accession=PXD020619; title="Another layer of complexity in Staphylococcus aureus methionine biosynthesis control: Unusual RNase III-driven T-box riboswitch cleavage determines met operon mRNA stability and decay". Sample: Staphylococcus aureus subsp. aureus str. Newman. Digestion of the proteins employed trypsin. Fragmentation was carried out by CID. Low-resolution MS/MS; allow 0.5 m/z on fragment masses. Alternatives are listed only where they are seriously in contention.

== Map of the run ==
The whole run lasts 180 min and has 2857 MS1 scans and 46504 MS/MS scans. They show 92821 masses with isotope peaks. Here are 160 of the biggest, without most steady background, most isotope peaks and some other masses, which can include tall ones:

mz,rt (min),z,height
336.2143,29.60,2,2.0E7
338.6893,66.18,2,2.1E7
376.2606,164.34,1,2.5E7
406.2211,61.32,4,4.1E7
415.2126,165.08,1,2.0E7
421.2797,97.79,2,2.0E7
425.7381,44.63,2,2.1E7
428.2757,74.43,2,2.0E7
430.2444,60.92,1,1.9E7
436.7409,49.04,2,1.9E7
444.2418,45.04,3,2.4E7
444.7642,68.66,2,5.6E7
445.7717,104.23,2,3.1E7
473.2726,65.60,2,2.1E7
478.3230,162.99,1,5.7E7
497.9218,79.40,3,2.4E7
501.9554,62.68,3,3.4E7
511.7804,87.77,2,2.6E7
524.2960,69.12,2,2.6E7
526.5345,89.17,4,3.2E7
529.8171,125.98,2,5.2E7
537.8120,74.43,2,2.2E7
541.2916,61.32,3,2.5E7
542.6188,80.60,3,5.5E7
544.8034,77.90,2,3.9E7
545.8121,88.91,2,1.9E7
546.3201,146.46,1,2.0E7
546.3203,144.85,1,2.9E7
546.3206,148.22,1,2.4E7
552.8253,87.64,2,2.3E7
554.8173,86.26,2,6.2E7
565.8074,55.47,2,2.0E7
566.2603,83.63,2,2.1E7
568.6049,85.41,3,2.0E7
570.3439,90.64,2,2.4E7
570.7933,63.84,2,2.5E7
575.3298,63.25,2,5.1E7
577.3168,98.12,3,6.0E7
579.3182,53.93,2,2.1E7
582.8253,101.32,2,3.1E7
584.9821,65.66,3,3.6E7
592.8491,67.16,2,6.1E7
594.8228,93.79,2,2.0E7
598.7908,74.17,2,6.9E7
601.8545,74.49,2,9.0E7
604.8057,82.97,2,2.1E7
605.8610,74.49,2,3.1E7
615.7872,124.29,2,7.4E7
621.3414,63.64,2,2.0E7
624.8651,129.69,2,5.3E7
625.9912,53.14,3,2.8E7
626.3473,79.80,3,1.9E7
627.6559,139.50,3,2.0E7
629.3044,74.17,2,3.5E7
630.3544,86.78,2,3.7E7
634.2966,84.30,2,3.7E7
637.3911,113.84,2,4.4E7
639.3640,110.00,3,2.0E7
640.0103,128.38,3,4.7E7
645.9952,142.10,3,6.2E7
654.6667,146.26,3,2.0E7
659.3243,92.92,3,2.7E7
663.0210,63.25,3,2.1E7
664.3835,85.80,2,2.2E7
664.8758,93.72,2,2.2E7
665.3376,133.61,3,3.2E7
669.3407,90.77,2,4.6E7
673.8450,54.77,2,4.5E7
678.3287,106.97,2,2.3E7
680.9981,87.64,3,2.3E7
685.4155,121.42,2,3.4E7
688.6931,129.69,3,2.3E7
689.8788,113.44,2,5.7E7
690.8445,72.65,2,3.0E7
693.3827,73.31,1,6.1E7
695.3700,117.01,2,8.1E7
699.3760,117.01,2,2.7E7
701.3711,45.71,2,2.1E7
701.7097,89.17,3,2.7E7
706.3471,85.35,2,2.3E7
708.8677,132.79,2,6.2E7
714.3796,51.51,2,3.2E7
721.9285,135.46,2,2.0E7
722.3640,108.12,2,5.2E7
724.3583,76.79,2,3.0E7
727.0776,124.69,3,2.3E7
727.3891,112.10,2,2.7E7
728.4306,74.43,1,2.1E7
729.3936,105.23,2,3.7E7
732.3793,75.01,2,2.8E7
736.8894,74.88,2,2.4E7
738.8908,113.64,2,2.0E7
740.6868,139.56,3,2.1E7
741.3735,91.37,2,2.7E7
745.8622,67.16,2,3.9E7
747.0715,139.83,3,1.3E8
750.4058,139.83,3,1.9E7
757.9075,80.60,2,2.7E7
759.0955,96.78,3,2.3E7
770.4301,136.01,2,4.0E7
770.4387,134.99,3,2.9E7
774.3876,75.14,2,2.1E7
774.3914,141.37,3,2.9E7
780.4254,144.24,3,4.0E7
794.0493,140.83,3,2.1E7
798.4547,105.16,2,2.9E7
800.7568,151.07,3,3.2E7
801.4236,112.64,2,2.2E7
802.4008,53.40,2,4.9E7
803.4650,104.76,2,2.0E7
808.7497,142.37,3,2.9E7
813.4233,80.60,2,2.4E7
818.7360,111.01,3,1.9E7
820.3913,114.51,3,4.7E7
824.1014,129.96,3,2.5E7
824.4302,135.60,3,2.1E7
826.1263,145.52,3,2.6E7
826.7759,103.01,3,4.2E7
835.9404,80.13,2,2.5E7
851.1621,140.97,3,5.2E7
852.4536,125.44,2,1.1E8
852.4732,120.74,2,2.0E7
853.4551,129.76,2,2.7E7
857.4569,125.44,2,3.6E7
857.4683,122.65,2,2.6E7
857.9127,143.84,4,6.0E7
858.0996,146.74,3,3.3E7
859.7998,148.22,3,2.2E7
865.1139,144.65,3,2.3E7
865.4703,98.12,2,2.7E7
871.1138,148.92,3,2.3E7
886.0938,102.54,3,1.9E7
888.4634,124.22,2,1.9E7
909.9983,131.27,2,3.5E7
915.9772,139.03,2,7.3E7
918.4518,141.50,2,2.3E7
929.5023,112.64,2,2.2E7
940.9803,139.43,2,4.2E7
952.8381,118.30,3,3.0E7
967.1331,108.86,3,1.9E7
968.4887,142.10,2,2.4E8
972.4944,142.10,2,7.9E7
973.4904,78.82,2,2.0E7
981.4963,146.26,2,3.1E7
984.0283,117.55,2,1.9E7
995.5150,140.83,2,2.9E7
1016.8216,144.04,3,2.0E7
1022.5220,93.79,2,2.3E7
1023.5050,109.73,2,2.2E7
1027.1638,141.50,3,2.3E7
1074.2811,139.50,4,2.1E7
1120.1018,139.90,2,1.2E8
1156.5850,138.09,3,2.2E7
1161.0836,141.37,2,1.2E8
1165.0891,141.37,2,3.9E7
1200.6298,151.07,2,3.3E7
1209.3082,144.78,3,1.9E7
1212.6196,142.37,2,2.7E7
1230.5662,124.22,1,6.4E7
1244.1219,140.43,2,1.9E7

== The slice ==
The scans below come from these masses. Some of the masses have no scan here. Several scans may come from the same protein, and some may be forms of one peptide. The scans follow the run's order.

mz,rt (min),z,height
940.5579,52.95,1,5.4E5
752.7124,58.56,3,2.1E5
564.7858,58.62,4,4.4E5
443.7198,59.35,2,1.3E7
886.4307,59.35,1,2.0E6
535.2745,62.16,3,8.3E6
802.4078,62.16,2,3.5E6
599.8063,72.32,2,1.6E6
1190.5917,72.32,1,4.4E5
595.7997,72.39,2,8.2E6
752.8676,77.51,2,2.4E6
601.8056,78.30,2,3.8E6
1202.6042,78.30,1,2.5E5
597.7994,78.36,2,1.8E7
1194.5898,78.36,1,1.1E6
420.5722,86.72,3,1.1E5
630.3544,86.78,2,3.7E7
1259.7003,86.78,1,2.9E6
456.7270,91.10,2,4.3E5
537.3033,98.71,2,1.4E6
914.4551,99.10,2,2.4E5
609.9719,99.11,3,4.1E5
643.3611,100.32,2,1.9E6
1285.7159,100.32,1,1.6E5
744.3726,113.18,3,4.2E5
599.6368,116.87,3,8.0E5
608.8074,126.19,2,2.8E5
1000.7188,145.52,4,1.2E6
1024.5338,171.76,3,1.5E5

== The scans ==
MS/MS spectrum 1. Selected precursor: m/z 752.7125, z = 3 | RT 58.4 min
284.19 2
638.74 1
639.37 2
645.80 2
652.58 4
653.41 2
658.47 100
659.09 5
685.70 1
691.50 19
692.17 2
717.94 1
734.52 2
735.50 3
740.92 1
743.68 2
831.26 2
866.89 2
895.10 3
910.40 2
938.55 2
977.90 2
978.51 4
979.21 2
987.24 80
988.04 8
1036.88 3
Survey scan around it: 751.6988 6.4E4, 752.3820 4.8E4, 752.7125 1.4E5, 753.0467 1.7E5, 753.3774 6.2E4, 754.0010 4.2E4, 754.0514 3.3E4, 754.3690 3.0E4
Sequences that fit:
1. ALVPSGASTGEHEAVELR[Label:13C(6)15N(4)]DGDK[Label:13C(6)15N(2)]	0.90
What each peak is:
* 658.47 = y19^3
* 691.50 = y20^3
* 895.10 = y17^2
* 938.55 = y18^2
* 987.24 = y19^2
* 1036.88 = y20^2

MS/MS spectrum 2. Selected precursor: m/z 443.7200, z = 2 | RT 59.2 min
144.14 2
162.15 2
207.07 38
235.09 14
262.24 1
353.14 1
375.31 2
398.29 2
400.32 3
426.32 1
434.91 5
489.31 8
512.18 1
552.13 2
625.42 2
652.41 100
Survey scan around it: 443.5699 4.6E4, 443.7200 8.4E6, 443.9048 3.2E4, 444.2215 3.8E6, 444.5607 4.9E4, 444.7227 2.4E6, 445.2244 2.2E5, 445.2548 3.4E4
Sequences that fit:
1. SFYNLDK	0.99
What each peak is:
* 207.07 = a2
* 235.09 = b2
* 262.24 = y2
* 375.31 = y3
* 398.29 = b3
* 400.32 = y6^2
* 434.91 = prec-H2O^2
* 489.31 = y4
* 625.42 = b5
* 652.41 = y5

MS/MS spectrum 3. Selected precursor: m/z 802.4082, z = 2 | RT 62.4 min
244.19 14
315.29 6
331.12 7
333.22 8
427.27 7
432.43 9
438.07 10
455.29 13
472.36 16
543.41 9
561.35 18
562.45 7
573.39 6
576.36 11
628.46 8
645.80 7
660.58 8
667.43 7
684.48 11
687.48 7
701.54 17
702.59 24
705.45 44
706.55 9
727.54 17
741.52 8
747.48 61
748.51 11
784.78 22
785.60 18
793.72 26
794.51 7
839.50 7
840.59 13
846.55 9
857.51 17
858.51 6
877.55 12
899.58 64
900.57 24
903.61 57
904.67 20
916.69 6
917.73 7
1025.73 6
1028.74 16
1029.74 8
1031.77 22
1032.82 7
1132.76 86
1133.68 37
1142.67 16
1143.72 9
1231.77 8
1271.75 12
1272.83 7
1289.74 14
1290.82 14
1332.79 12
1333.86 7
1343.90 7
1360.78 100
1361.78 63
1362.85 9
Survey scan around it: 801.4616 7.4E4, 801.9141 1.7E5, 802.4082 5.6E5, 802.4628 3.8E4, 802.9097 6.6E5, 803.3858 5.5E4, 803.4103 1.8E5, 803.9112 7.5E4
Sequences that fit:
1. RGLETAVGDEGGFAPK	0.99
What each peak is:
* 244.19 = y2
* 315.29 = y3
* 543.41 = b11^2
* 576.36 = y6
* 628.46 = b6
* 687.48 = y7-H2O
* 705.45 = y7
* 706.55 = y7 iso1
* 727.54 = b7
* 793.72 = prec-H2O^2
* 877.55 = y9
* 899.58 = b9
* 900.57 = b9 iso1
* 1028.74 = b10
* 1029.74 = b10 iso1
* 1142.67 = b12
* 1143.72 = b12 iso1
* 1271.75 = b13-H2O
* 1289.74 = b13
* 1290.82 = b13 iso1
* 1332.79 = a14
* 1360.78 = b14
* 1361.78 = b14 iso1

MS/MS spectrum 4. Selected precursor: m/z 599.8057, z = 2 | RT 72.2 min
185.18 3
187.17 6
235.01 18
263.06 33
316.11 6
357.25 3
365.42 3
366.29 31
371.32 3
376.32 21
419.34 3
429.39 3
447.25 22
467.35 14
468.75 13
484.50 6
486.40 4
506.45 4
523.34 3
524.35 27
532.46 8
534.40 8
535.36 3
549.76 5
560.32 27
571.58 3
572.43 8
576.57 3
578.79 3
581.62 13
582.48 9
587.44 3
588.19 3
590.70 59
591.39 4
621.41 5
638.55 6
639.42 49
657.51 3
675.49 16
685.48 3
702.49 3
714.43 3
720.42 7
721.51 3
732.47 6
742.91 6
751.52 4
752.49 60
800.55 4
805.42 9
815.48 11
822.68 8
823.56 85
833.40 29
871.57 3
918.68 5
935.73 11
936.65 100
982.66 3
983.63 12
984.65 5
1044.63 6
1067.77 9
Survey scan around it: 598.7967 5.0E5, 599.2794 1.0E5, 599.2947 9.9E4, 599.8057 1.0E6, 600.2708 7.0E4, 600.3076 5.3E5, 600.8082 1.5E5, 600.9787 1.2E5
Sequences that fit:
1. MMIALDGTPNK[Label:13C(6)15N(2)]	0.99
What each peak is:
* 263.06 = b2 or y5^2
* 366.29 = y3
* 376.32 = b3
* 419.34 = a4
* 429.39 = b4-H2O
* 447.25 = b4
* 467.35 = y4
* 468.75 = y9^2
* 506.45 = y5-H2O
* 524.35 = y5
* 534.40 = y10^2
* 560.32 = b5
* 590.70 = prec-H2O^2
* 621.41 = y6-H2O
* 639.42 = y6
* 657.51 = b6-H2O
* 675.49 = b6
* 714.43 = b7-H2O
* 732.47 = b7
* 752.49 = y7
* 805.42 = y8-H2O or a8
* 815.48 = b8-H2O
* 823.56 = y8
* 833.40 = b8
* 918.68 = y9-H2O
* 936.65 = y9
* 1044.63 = b10
* 1067.77 = y10

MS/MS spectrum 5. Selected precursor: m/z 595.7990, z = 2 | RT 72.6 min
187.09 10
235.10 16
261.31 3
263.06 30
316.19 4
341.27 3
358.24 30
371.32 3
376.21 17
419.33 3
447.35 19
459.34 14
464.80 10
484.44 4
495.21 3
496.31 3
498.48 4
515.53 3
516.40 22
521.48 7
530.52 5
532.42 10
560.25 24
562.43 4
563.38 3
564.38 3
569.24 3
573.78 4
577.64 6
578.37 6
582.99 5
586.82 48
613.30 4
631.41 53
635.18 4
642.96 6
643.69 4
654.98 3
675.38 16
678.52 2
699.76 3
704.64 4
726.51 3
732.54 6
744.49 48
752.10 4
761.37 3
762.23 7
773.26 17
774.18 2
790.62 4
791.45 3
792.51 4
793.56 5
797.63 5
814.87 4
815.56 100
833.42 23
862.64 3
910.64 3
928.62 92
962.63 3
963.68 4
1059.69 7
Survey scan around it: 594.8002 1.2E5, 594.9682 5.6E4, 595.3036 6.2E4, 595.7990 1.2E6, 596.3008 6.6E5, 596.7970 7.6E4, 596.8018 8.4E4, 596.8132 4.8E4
Against scan 4, this peptide measures about 8.01 Da lighter. The peaks in common include that scan's b3, b4, b5, b6, b7 and b8. Moved by the same mass: that scan's y4 to 459.34, y5 to 516.40, y6 to 631.41, y7 to 744.49, y8 to 815.56.
Sequences that fit:
1. MMIALDGTPNK	0.99
What each peak is:
* 235.10 = a2
* 261.31 = y2
* 263.06 = b2
* 341.27 = y3-NH3
* 358.24 = b3-H2O or y3
* 376.21 = b3
* 419.33 = a4
* 447.35 = b4
* 459.34 = y4
* 464.80 = y9^2
* 516.40 = y5
* 530.52 = y10^2
* 532.42 = a5
* 560.25 = b5
* 586.82 = prec-H2O^2
* 613.30 = y6-H2O
* 631.41 = y6
* 675.38 = b6
* 726.51 = y7-H2O
* 732.54 = b7
* 744.49 = y7
* 815.56 = y8
* 833.42 = b8
* 910.64 = y9-H2O
* 928.62 = y9
* 1059.69 = y10

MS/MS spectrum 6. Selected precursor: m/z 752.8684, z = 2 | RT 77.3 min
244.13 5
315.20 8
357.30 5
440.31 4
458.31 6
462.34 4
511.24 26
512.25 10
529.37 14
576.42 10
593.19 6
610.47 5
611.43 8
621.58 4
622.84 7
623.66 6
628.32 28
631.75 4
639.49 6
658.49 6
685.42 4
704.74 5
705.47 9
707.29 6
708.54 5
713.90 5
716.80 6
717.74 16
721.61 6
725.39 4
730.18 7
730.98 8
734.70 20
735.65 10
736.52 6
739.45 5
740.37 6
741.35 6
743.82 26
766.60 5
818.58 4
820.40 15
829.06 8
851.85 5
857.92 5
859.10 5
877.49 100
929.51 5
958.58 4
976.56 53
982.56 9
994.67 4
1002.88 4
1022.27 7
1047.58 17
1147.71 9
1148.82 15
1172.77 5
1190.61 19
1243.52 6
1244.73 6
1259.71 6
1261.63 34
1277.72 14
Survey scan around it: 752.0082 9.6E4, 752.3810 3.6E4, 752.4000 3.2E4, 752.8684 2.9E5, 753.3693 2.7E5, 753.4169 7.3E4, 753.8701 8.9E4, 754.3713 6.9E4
Against scan 3, this peptide measures about 99.08 Da lighter. Recurring here: scan 3's y2, y3, y6, y7 and y9. Moved by the same mass: scan 3's b6 to 529.37 (b5 here), b7 to 628.32 (b6 here), b10 to 929.51 (b9 here), b13 to 1190.61 (b12 here), b14 to 1261.63 (b13 here).
Sequences that fit:
1. [Carbamidomethyl]-GLETAVGDEGGFAPK	0.70
What each peak is:
* 244.13 = y2
* 315.20 = y3
* 357.30 = b3
* 440.31 = b4-H2O
* 458.31 = b4
* 462.34 = y4
* 511.24 = b5-H2O
* 512.25 = b5-H2O iso1
* 529.37 = b5
* 576.42 = y6
* 610.47 = b6-H2O
* 611.43 = b6-NH3
* 628.32 = b6
* 639.49 = y13^2
* 685.42 = b7
* 705.47 = y7
* 743.82 = prec-H2O^2
* 820.40 = y8
* 877.49 = y9
* 929.51 = b9
* 976.56 = y10
* 1047.58 = y11
* 1148.82 = y12
* 1190.61 = b12
* 1259.71 = y13-H2O
* 1261.63 = b13
* 1277.72 = y13

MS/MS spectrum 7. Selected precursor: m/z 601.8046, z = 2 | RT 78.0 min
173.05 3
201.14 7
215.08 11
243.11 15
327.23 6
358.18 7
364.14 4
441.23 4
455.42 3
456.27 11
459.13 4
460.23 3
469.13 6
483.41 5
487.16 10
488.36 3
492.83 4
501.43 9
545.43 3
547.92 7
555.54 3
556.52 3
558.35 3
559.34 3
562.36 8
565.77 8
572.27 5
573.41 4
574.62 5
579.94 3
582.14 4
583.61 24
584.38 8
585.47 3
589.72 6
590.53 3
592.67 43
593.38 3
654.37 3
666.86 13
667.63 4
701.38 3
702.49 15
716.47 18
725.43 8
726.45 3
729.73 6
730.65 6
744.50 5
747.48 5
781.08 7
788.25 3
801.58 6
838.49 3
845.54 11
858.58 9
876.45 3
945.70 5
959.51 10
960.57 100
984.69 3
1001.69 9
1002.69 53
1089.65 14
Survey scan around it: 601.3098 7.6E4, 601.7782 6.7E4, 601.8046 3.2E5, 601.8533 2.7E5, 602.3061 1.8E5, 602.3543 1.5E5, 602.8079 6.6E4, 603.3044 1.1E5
Sequences that fit:
1. IEDELFETAK[Label:13C(6)15N(2)]	0.99
What each peak is:
* 215.08 = a2
* 243.11 = b2
* 327.23 = y3
* 358.18 = b3
* 456.27 = y4
* 469.13 = b4-H2O
* 487.16 = b4
* 545.43 = y9^2
* 592.67 = prec-H2O^2
* 716.47 = y6
* 747.48 = b6
* 845.54 = y7
* 858.58 = b7-H2O
* 876.45 = b7
* 959.51 = b8-H2O
* 960.57 = y8
* 1089.65 = y9

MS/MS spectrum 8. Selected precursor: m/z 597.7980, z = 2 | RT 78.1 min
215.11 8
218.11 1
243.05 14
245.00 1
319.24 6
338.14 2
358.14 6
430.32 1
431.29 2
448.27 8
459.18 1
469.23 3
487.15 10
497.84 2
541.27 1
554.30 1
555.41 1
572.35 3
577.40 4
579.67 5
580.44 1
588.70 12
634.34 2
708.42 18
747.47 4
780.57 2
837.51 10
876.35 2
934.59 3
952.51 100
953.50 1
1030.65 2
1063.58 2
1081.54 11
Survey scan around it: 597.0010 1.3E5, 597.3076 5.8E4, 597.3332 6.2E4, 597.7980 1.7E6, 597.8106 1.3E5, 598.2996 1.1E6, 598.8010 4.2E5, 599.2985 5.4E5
Relative to scan 7, the neutral mass is about 8.01 Da lighter. Shared peaks include scan 7's b2, b3, b4 and b6. Moved by the same mass: that scan's y3 to 319.24, y4 to 448.27, y6 to 708.42, y7 to 837.51, y8 to 952.51.
Sequences that fit:
1. IEDELFETAK	0.99
What each peak is:
* 215.11 = a2
* 243.05 = b2
* 319.24 = y3
* 358.14 = b3
* 448.27 = y4
* 469.23 = b4-H2O
* 487.15 = b4
* 572.35 = a5
* 577.40 = y5-H2O
* 588.70 = prec-H2O^2
* 708.42 = y6
* 747.47 = b6
* 837.51 = y7
* 934.59 = y8-H2O
* 952.51 = y8
* 953.50 = y8 iso1
* 1081.54 = y9

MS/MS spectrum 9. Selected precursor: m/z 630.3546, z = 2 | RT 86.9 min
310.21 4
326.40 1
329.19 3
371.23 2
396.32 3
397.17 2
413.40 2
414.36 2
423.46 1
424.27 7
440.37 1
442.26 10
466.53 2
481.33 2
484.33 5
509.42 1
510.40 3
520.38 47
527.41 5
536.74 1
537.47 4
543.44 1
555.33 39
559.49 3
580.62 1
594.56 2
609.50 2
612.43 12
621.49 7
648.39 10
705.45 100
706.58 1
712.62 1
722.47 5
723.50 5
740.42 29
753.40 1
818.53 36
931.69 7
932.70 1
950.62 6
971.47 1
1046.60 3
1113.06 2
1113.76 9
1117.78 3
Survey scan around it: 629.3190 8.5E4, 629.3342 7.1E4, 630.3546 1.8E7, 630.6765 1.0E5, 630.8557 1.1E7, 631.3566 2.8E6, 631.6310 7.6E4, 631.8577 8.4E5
Sequences that fit:
1. AAADLLGQPLYK	0.99
What each peak is:
* 310.21 = y2
* 329.19 = b4
* 414.36 = a5
* 424.27 = b5-H2O
* 442.26 = b5
* 520.38 = y4
* 527.41 = a6
* 537.47 = b6-H2O
* 555.33 = b6
* 559.49 = y10^2
* 612.43 = b7
* 621.49 = prec-H2O^2
* 648.39 = y5
* 705.45 = y6
* 706.58 = y6 iso1
* 722.47 = b8-H2O
* 723.50 = b8-NH3
* 740.42 = b8
* 818.53 = y7
* 931.69 = y8
* 950.62 = b10
* 1046.60 = y9
* 1113.76 = b11
* 1117.78 = y10

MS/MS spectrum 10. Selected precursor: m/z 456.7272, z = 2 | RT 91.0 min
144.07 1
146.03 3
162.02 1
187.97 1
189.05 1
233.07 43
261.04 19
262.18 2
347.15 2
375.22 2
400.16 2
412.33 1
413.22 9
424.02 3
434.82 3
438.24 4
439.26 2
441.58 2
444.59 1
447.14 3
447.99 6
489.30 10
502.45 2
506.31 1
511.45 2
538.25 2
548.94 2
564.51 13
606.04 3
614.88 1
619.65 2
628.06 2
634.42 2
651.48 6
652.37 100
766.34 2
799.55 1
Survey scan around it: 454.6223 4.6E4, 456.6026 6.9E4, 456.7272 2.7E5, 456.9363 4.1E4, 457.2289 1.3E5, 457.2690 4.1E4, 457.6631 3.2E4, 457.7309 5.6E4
Against scan 2, the neutral mass is about 26.01 Da heavier. The peaks in common include that scan's y2, y3, y4 and y5. Shifted by that mass: that scan's b2 to 261.04, b5 to 651.48.
Sequences that fit:
1. [Delta:H(2)C(2)]-SFYNLDK	0.80
What each peak is:
* 233.07 = a2
* 261.04 = b2
* 262.18 = y2
* 375.22 = y3
* 447.99 = prec-H2O^2
* 489.30 = y4
* 538.25 = b4
* 651.48 = b5
* 652.37 = y5
* 766.34 = b6

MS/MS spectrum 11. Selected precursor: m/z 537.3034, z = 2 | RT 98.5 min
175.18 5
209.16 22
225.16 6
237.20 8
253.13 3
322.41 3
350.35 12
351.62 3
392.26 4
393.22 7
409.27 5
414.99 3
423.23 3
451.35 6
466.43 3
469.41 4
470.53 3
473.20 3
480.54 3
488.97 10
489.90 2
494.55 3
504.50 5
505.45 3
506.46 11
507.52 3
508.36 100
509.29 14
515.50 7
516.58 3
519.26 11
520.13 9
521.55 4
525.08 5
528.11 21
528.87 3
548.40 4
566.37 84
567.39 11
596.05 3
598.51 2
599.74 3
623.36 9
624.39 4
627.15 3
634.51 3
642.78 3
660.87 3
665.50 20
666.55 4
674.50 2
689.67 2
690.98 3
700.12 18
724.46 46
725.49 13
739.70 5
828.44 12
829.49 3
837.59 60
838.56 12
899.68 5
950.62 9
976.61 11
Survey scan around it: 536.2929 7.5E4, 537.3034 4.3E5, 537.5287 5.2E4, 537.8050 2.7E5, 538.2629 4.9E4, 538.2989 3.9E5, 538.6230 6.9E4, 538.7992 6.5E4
Sequences that fit:
1. [Delta:H(2)C(2)]-PIITDVYAR	0.85
What each peak is:
* 175.18 = y1
* 209.16 = a2
* 237.20 = b2
* 322.41 = a3
* 350.35 = b3
* 392.26 = y3-NH3
* 409.27 = y3
* 451.35 = b4
* 508.36 = y4
* 509.29 = y4 iso1
* 548.40 = b5-H2O
* 566.37 = b5
* 567.39 = b5 iso1
* 623.36 = y5
* 624.39 = y5 iso1
* 665.50 = b6
* 666.55 = b6 iso1
* 724.46 = y6
* 725.49 = y6 iso1
* 828.44 = b7
* 829.49 = b7 iso1
* 837.59 = y7
* 838.56 = y7 iso1
* 899.68 = b8
* 950.62 = y8

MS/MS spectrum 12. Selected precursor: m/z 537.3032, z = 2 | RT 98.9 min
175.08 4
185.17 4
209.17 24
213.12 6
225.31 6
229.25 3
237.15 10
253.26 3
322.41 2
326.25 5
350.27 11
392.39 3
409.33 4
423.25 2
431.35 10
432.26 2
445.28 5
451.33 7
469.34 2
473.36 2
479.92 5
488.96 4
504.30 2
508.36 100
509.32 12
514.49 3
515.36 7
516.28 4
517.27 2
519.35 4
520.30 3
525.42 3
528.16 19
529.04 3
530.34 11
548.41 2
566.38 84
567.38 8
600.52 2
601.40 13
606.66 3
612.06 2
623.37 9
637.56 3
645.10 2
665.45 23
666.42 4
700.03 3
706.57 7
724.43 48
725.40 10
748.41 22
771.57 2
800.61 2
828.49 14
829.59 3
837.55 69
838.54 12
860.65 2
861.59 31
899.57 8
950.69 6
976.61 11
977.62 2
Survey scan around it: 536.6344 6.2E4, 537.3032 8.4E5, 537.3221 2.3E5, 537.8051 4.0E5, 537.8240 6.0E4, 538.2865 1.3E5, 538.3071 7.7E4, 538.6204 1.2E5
Same precursor as scan 11 and at about the same time. Recurring here: that scan's b8, y1, y3, y4, y5, y6, y7 and y8.
Sequences that fit:
1. [Delta:H(2)C(2)]-PIITDVYAR	0.85
What each peak is:
* 175.08 = y1
* 209.17 = a2
* 229.25 = y2-NH3
* 237.15 = b2
* 322.41 = a3
* 350.27 = b3
* 409.33 = y3
* 451.33 = b4
* 508.36 = y4
* 509.32 = y4 iso1
* 528.16 = prec-H2O^2
* 548.41 = b5-H2O
* 566.38 = b5
* 567.38 = b5 iso1
* 623.37 = y5
* 665.45 = b6
* 666.42 = b6 iso1
* 724.43 = y6
* 725.40 = y6 iso1
* 828.49 = b7
* 829.59 = b7 iso1
* 837.55 = y7
* 838.54 = y7 iso1
* 899.57 = b8
* 950.69 = y8

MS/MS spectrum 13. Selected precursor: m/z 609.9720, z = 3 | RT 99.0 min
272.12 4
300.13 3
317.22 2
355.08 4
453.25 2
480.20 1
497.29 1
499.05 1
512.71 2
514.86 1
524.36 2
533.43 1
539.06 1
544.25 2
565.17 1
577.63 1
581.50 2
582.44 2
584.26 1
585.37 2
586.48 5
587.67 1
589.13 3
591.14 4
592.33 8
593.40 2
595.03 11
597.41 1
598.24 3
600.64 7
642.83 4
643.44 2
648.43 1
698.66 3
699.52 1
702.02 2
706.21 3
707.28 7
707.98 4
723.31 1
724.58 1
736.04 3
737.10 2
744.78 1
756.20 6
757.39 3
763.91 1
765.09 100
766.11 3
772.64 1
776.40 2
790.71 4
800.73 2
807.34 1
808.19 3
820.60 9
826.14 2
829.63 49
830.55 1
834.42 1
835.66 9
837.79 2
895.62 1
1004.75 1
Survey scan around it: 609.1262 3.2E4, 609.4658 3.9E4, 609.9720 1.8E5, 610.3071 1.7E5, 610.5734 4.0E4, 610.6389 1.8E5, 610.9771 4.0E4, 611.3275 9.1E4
Sequences that fit:
1. [Carbamidomethyl]-IEDELFETAKYDGIK	0.80
What each peak is:
* 272.12 = a2
* 300.13 = b2
* 317.22 = y3
* 512.71 = y9^2
* 586.48 = y10^2
* 595.03 = y5
* 642.83 = y11^2
* 707.28 = y12^2
* 765.09 = y13^2
* 820.60 = y14-H2O^2
* 829.63 = y14^2

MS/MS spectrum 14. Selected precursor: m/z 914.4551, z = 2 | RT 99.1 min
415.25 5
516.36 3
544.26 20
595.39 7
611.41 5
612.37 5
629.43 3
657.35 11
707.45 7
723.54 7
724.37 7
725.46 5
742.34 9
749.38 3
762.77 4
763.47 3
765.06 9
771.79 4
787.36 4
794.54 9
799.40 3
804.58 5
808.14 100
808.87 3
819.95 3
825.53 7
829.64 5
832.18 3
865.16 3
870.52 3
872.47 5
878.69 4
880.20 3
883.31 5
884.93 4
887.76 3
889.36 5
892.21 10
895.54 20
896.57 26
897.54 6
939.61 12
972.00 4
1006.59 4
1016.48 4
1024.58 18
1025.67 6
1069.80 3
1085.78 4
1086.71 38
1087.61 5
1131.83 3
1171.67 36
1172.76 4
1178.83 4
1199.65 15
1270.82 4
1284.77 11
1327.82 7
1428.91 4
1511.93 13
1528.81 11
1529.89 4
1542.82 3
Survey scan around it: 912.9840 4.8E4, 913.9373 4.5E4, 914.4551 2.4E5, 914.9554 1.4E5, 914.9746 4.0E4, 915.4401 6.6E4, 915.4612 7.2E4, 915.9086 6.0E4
Sequences that fit:
1. [Carbamidomethyl]-IEDELFETAKYDGIK	0.90
What each peak is:
* 516.36 = a4
* 544.26 = b4
* 595.39 = y5
* 629.43 = a5
* 657.35 = b5
* 707.45 = y12^2
* 723.54 = y6
* 765.06 = y13^2
* 794.54 = y7
* 804.58 = b6
* 829.64 = y14^2
* 895.54 = y8
* 1016.48 = b8-H2O
* 1024.58 = y9
* 1025.67 = y9 iso1
* 1171.67 = y10
* 1172.76 = y10 iso1
* 1284.77 = y11
* 1511.93 = b12 or y13-NH3
* 1528.81 = y13
* 1529.89 = y13 iso1

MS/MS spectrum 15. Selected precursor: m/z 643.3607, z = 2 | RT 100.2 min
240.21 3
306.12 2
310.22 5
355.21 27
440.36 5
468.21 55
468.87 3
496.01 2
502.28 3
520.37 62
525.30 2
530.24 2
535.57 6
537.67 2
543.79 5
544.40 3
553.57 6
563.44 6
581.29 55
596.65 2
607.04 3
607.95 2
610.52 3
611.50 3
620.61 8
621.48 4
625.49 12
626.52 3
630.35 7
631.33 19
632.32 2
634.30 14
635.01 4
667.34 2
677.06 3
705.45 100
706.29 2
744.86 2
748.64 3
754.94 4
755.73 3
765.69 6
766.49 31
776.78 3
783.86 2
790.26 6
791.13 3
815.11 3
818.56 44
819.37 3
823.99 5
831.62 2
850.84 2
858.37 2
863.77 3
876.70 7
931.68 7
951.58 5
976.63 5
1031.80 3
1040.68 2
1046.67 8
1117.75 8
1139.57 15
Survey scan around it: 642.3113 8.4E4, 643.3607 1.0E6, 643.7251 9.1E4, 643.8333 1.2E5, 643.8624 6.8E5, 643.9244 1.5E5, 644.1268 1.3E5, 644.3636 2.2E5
Compared with scan 9, the neutral mass is about 26.01 Da heavier. The peaks in common include that scan's y2, y4, y6, y7, y8, y9 and y10. Moved by the same mass: scan 9's b4 to 355.21, b5 to 468.21, b6 to 581.29, b8 to 766.49, b10 to 976.63.
Sequences that fit:
1. [Delta:H(2)C(2)]-AAADLLGQPLYK	0.90
What each peak is:
* 240.21 = b3
* 310.22 = y2
* 355.21 = b4
* 440.36 = a5
* 468.21 = b5
* 502.28 = y4-H2O
* 520.37 = y4
* 563.44 = b6-H2O
* 581.29 = b6
* 630.35 = y5-H2O
* 631.33 = y5-NH3
* 632.32 = y5-NH3 iso1
* 634.30 = prec-H2O^2
* 705.45 = y6
* 706.29 = y6 iso1
* 766.49 = b8
* 818.56 = y7
* 819.37 = y7 iso1
* 931.68 = y8
* 976.63 = b10
* 1046.67 = y9
* 1117.75 = y10
* 1139.57 = b11

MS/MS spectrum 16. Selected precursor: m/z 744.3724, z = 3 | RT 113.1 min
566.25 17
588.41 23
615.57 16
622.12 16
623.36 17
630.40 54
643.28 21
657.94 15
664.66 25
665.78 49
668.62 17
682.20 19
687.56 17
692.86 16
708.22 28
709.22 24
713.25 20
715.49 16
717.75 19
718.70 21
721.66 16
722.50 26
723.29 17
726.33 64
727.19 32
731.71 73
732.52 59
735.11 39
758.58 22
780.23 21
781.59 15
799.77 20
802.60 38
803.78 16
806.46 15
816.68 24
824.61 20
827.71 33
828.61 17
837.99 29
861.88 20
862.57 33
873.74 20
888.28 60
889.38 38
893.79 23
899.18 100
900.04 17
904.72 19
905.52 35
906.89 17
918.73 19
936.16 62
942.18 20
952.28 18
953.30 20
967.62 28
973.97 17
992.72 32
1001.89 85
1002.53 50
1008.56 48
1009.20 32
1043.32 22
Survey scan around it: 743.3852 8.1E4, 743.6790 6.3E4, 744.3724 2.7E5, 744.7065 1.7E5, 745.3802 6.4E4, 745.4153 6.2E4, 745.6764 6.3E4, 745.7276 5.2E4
Sequences that fit:
1. [Delta:H(2)C(2)]-SGETEDTTIADIAVATNAGQIK	0.35
What each peak is:
* 630.40 = y6 or b12^2
* 665.78 = b13^2
* 715.49 = b14^2
* 731.71 = y7
* 802.60 = y8
* 803.78 = y8 iso1
* 1043.32 = b21^2

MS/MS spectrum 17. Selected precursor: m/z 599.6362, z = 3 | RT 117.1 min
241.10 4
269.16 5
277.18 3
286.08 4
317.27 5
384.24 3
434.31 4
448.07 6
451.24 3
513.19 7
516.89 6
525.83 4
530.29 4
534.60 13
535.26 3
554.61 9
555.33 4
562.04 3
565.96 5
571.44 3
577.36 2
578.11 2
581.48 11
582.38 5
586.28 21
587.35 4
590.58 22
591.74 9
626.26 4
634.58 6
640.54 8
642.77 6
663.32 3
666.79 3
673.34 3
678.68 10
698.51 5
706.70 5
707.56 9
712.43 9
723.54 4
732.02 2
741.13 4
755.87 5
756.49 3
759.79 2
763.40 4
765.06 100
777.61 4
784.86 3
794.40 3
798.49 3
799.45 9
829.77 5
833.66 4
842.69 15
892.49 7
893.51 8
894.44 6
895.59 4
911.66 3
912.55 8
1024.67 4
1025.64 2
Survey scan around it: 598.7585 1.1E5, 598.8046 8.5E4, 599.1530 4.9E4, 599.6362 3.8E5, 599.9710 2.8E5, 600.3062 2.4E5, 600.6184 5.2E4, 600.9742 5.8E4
Relative to scan 14, the neutral mass is about 31.01 Da lighter. Recurring here: scan 14's y6, y7, y9, y12^2 and y13^2. Moved by the same mass: scan 14's b4 to 513.19, b5 to 626.26.
Sequences that fit:
1. [Delta:H(2)C(2)]-IEDELFETAKYDGIK	0.80
What each peak is:
* 269.16 = b2
* 317.27 = y3
* 384.24 = b3
* 513.19 = b4
* 586.28 = y10^2
* 626.26 = b5
* 707.56 = y12^2
* 723.54 = y6
* 765.06 = y13^2
* 794.40 = y7
* 1024.67 = y9
* 1025.64 = y9 iso1

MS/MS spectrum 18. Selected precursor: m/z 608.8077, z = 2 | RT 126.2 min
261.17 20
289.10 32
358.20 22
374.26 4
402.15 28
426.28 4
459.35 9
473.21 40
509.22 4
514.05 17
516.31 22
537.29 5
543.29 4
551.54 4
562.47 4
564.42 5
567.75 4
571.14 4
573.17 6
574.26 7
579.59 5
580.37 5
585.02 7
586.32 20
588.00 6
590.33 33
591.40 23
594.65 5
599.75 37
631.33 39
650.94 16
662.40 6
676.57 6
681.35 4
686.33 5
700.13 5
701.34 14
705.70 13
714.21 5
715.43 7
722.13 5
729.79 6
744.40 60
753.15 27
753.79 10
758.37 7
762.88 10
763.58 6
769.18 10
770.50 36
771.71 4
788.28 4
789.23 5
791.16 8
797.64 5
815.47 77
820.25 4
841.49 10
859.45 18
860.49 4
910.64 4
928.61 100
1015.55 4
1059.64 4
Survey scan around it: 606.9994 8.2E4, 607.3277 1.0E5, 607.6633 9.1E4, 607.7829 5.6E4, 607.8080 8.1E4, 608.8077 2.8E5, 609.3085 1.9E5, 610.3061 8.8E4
Compared with scan 5, this peptide measures about 26.02 Da heavier. Recurring here: that scan's y2, y4, y5, y6, y7, y8, y9 and y10. Moved by the same mass: that scan's b2 to 289.10, b3 to 402.15, b4 to 473.21, b5 to 586.32, b6 to 701.34.
Sequences that fit:
1. [Delta:H(2)C(2)]-MMIALDGTPNK	0.80
What each peak is:
* 261.17 = y2
* 289.10 = b2
* 358.20 = y3
* 374.26 = a3
* 402.15 = b3
* 459.35 = y4
* 473.21 = b4
* 516.31 = y5
* 586.32 = b5
* 599.75 = prec-H2O^2
* 631.33 = y6
* 701.34 = b6
* 744.40 = y7
* 758.37 = b7
* 815.47 = y8
* 841.49 = b8-H2O
* 859.45 = b8
* 860.49 = b8 iso1
* 928.61 = y9
* 1059.64 = y10

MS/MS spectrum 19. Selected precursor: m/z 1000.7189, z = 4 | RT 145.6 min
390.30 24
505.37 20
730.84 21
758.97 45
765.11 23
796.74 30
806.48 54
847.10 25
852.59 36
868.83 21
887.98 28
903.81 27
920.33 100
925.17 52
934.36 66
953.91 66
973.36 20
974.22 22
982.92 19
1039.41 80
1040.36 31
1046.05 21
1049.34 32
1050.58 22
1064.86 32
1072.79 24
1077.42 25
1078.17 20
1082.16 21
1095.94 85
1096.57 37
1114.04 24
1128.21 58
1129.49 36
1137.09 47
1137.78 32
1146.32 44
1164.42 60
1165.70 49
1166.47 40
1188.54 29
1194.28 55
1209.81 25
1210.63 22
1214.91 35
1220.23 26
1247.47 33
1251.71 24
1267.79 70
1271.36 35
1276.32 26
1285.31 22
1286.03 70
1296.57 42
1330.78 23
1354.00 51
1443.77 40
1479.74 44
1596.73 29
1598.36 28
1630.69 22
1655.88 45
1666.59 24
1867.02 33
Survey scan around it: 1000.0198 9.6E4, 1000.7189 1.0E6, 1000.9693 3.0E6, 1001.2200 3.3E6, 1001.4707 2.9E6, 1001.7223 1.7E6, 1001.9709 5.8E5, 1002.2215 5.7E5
Sequences that fit:
1. TAAEQVDYLEQLVDKYPIITIEDGMDENDWDGWK	0.90
What each peak is:
* 390.30 = y3
* 505.37 = y4
* 806.48 = y6
* 852.59 = b15^2
* 920.33 = y7
* 973.36 = b9-H2O or b17-H2O^2
* 982.92 = b17^2
* 1039.41 = b18^2
* 1049.34 = y8
* 1095.94 = b19^2 or y27^3
* 1146.32 = b20^2
* 1164.42 = y9
* 1596.73 = y13
* 1867.02 = b16

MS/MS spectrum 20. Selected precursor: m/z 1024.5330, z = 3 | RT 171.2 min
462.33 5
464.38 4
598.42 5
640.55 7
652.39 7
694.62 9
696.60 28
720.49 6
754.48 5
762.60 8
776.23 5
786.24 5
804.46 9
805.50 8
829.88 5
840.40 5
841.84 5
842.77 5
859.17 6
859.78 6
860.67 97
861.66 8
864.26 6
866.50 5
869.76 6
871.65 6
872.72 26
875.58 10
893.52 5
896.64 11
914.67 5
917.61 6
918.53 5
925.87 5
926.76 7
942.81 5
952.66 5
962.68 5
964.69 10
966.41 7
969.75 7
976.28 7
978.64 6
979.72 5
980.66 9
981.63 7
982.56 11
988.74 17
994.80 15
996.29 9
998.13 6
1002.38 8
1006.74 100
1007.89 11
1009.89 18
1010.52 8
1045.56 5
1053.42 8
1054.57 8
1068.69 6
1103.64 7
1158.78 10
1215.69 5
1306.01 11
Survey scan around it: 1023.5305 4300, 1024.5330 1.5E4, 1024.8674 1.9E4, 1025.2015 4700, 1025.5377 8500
Sequences that fit:
1. AVENVNEIIAPEIIEGEFSVLDQVSIDK selected as M+1	0.55
What each peak is:
* 462.33 = y4
* 804.46 = y7
* 896.64 = y16^2
* 917.61 = y8
* 918.53 = y8 iso1
* 982.56 = b9
* 1009.89 = y18^2
* 1103.64 = y10

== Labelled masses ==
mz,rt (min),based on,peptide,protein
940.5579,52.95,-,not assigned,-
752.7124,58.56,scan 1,ALVPSGASTGEHEAVELR[Label:13C(6)15N(4)]DGDK[Label:13C(6)15N(2)],eno
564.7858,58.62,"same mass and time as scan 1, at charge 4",ALVPSGASTGEHEAVELR[Label:13C(6)15N(4)]DGDK[Label:13C(6)15N(2)],eno
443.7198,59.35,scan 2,SFYNLDK,eno
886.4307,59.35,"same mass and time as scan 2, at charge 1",SFYNLDK,eno
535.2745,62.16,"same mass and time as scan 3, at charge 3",RGLETAVGDEGGFAPK,eno
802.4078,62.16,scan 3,RGLETAVGDEGGFAPK,eno
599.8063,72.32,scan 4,MMIALDGTPNK[Label:13C(6)15N(2)],eno
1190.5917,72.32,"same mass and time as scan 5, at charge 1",MMIALDGTPNK,eno
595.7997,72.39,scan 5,MMIALDGTPNK,eno
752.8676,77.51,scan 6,[Carbamidomethyl]-GLETAVGDEGGFAPK (uncertain),"eno, if the peptide is right"
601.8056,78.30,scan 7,IEDELFETAK[Label:13C(6)15N(2)],eno
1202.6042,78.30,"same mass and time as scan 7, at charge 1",IEDELFETAK[Label:13C(6)15N(2)],eno
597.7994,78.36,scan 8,IEDELFETAK,eno
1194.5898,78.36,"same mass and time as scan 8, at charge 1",IEDELFETAK,eno
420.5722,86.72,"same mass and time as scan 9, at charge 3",AAADLLGQPLYK,eno
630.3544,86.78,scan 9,AAADLLGQPLYK,eno
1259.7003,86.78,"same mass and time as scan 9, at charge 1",AAADLLGQPLYK,eno
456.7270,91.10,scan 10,[Delta:H(2)C(2)]-SFYNLDK (uncertain),"eno, if the peptide is right"
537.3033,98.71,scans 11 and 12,[Delta:H(2)C(2)]-PIITDVYAR,eno
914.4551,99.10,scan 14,[Carbamidomethyl]-IEDELFETAKYDGIK,eno
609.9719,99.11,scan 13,[Carbamidomethyl]-IEDELFETAKYDGIK (uncertain),"eno, if the peptide is right"
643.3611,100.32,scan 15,[Delta:H(2)C(2)]-AAADLLGQPLYK,eno
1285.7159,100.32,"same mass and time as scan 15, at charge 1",[Delta:H(2)C(2)]-AAADLLGQPLYK,eno
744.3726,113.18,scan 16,[Delta:H(2)C(2)]-SGETEDTTIADIAVATNAGQIK (only a guess),"eno, if the peptide is right"
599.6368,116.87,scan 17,[Delta:H(2)C(2)]-IEDELFETAKYDGIK (uncertain),"eno, if the peptide is right"
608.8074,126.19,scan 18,[Delta:H(2)C(2)]-MMIALDGTPNK (uncertain),"eno, if the peptide is right"
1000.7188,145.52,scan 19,TAAEQVDYLEQLVDKYPIITIEDGMDENDWDGWK,eno
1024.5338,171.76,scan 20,AVENVNEIIAPEIIEGEFSVLDQVSIDK selected as M+1 (uncertain),"eno, if the peptide is right"

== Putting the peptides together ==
- Scans 1, 2, 3, 4, 5, 7, 8, 9, 11, 12, 14, 15 and 19: 9 peptides of Enolase (eno, A6QF85). These scans cover residues 2-10, 35-56, 95-105, 123-134, 198-213, 270-303 and 413-434 of its 434 residues. Scans 6, 10, 13, 16, 17, 18 and 20 may belong here too.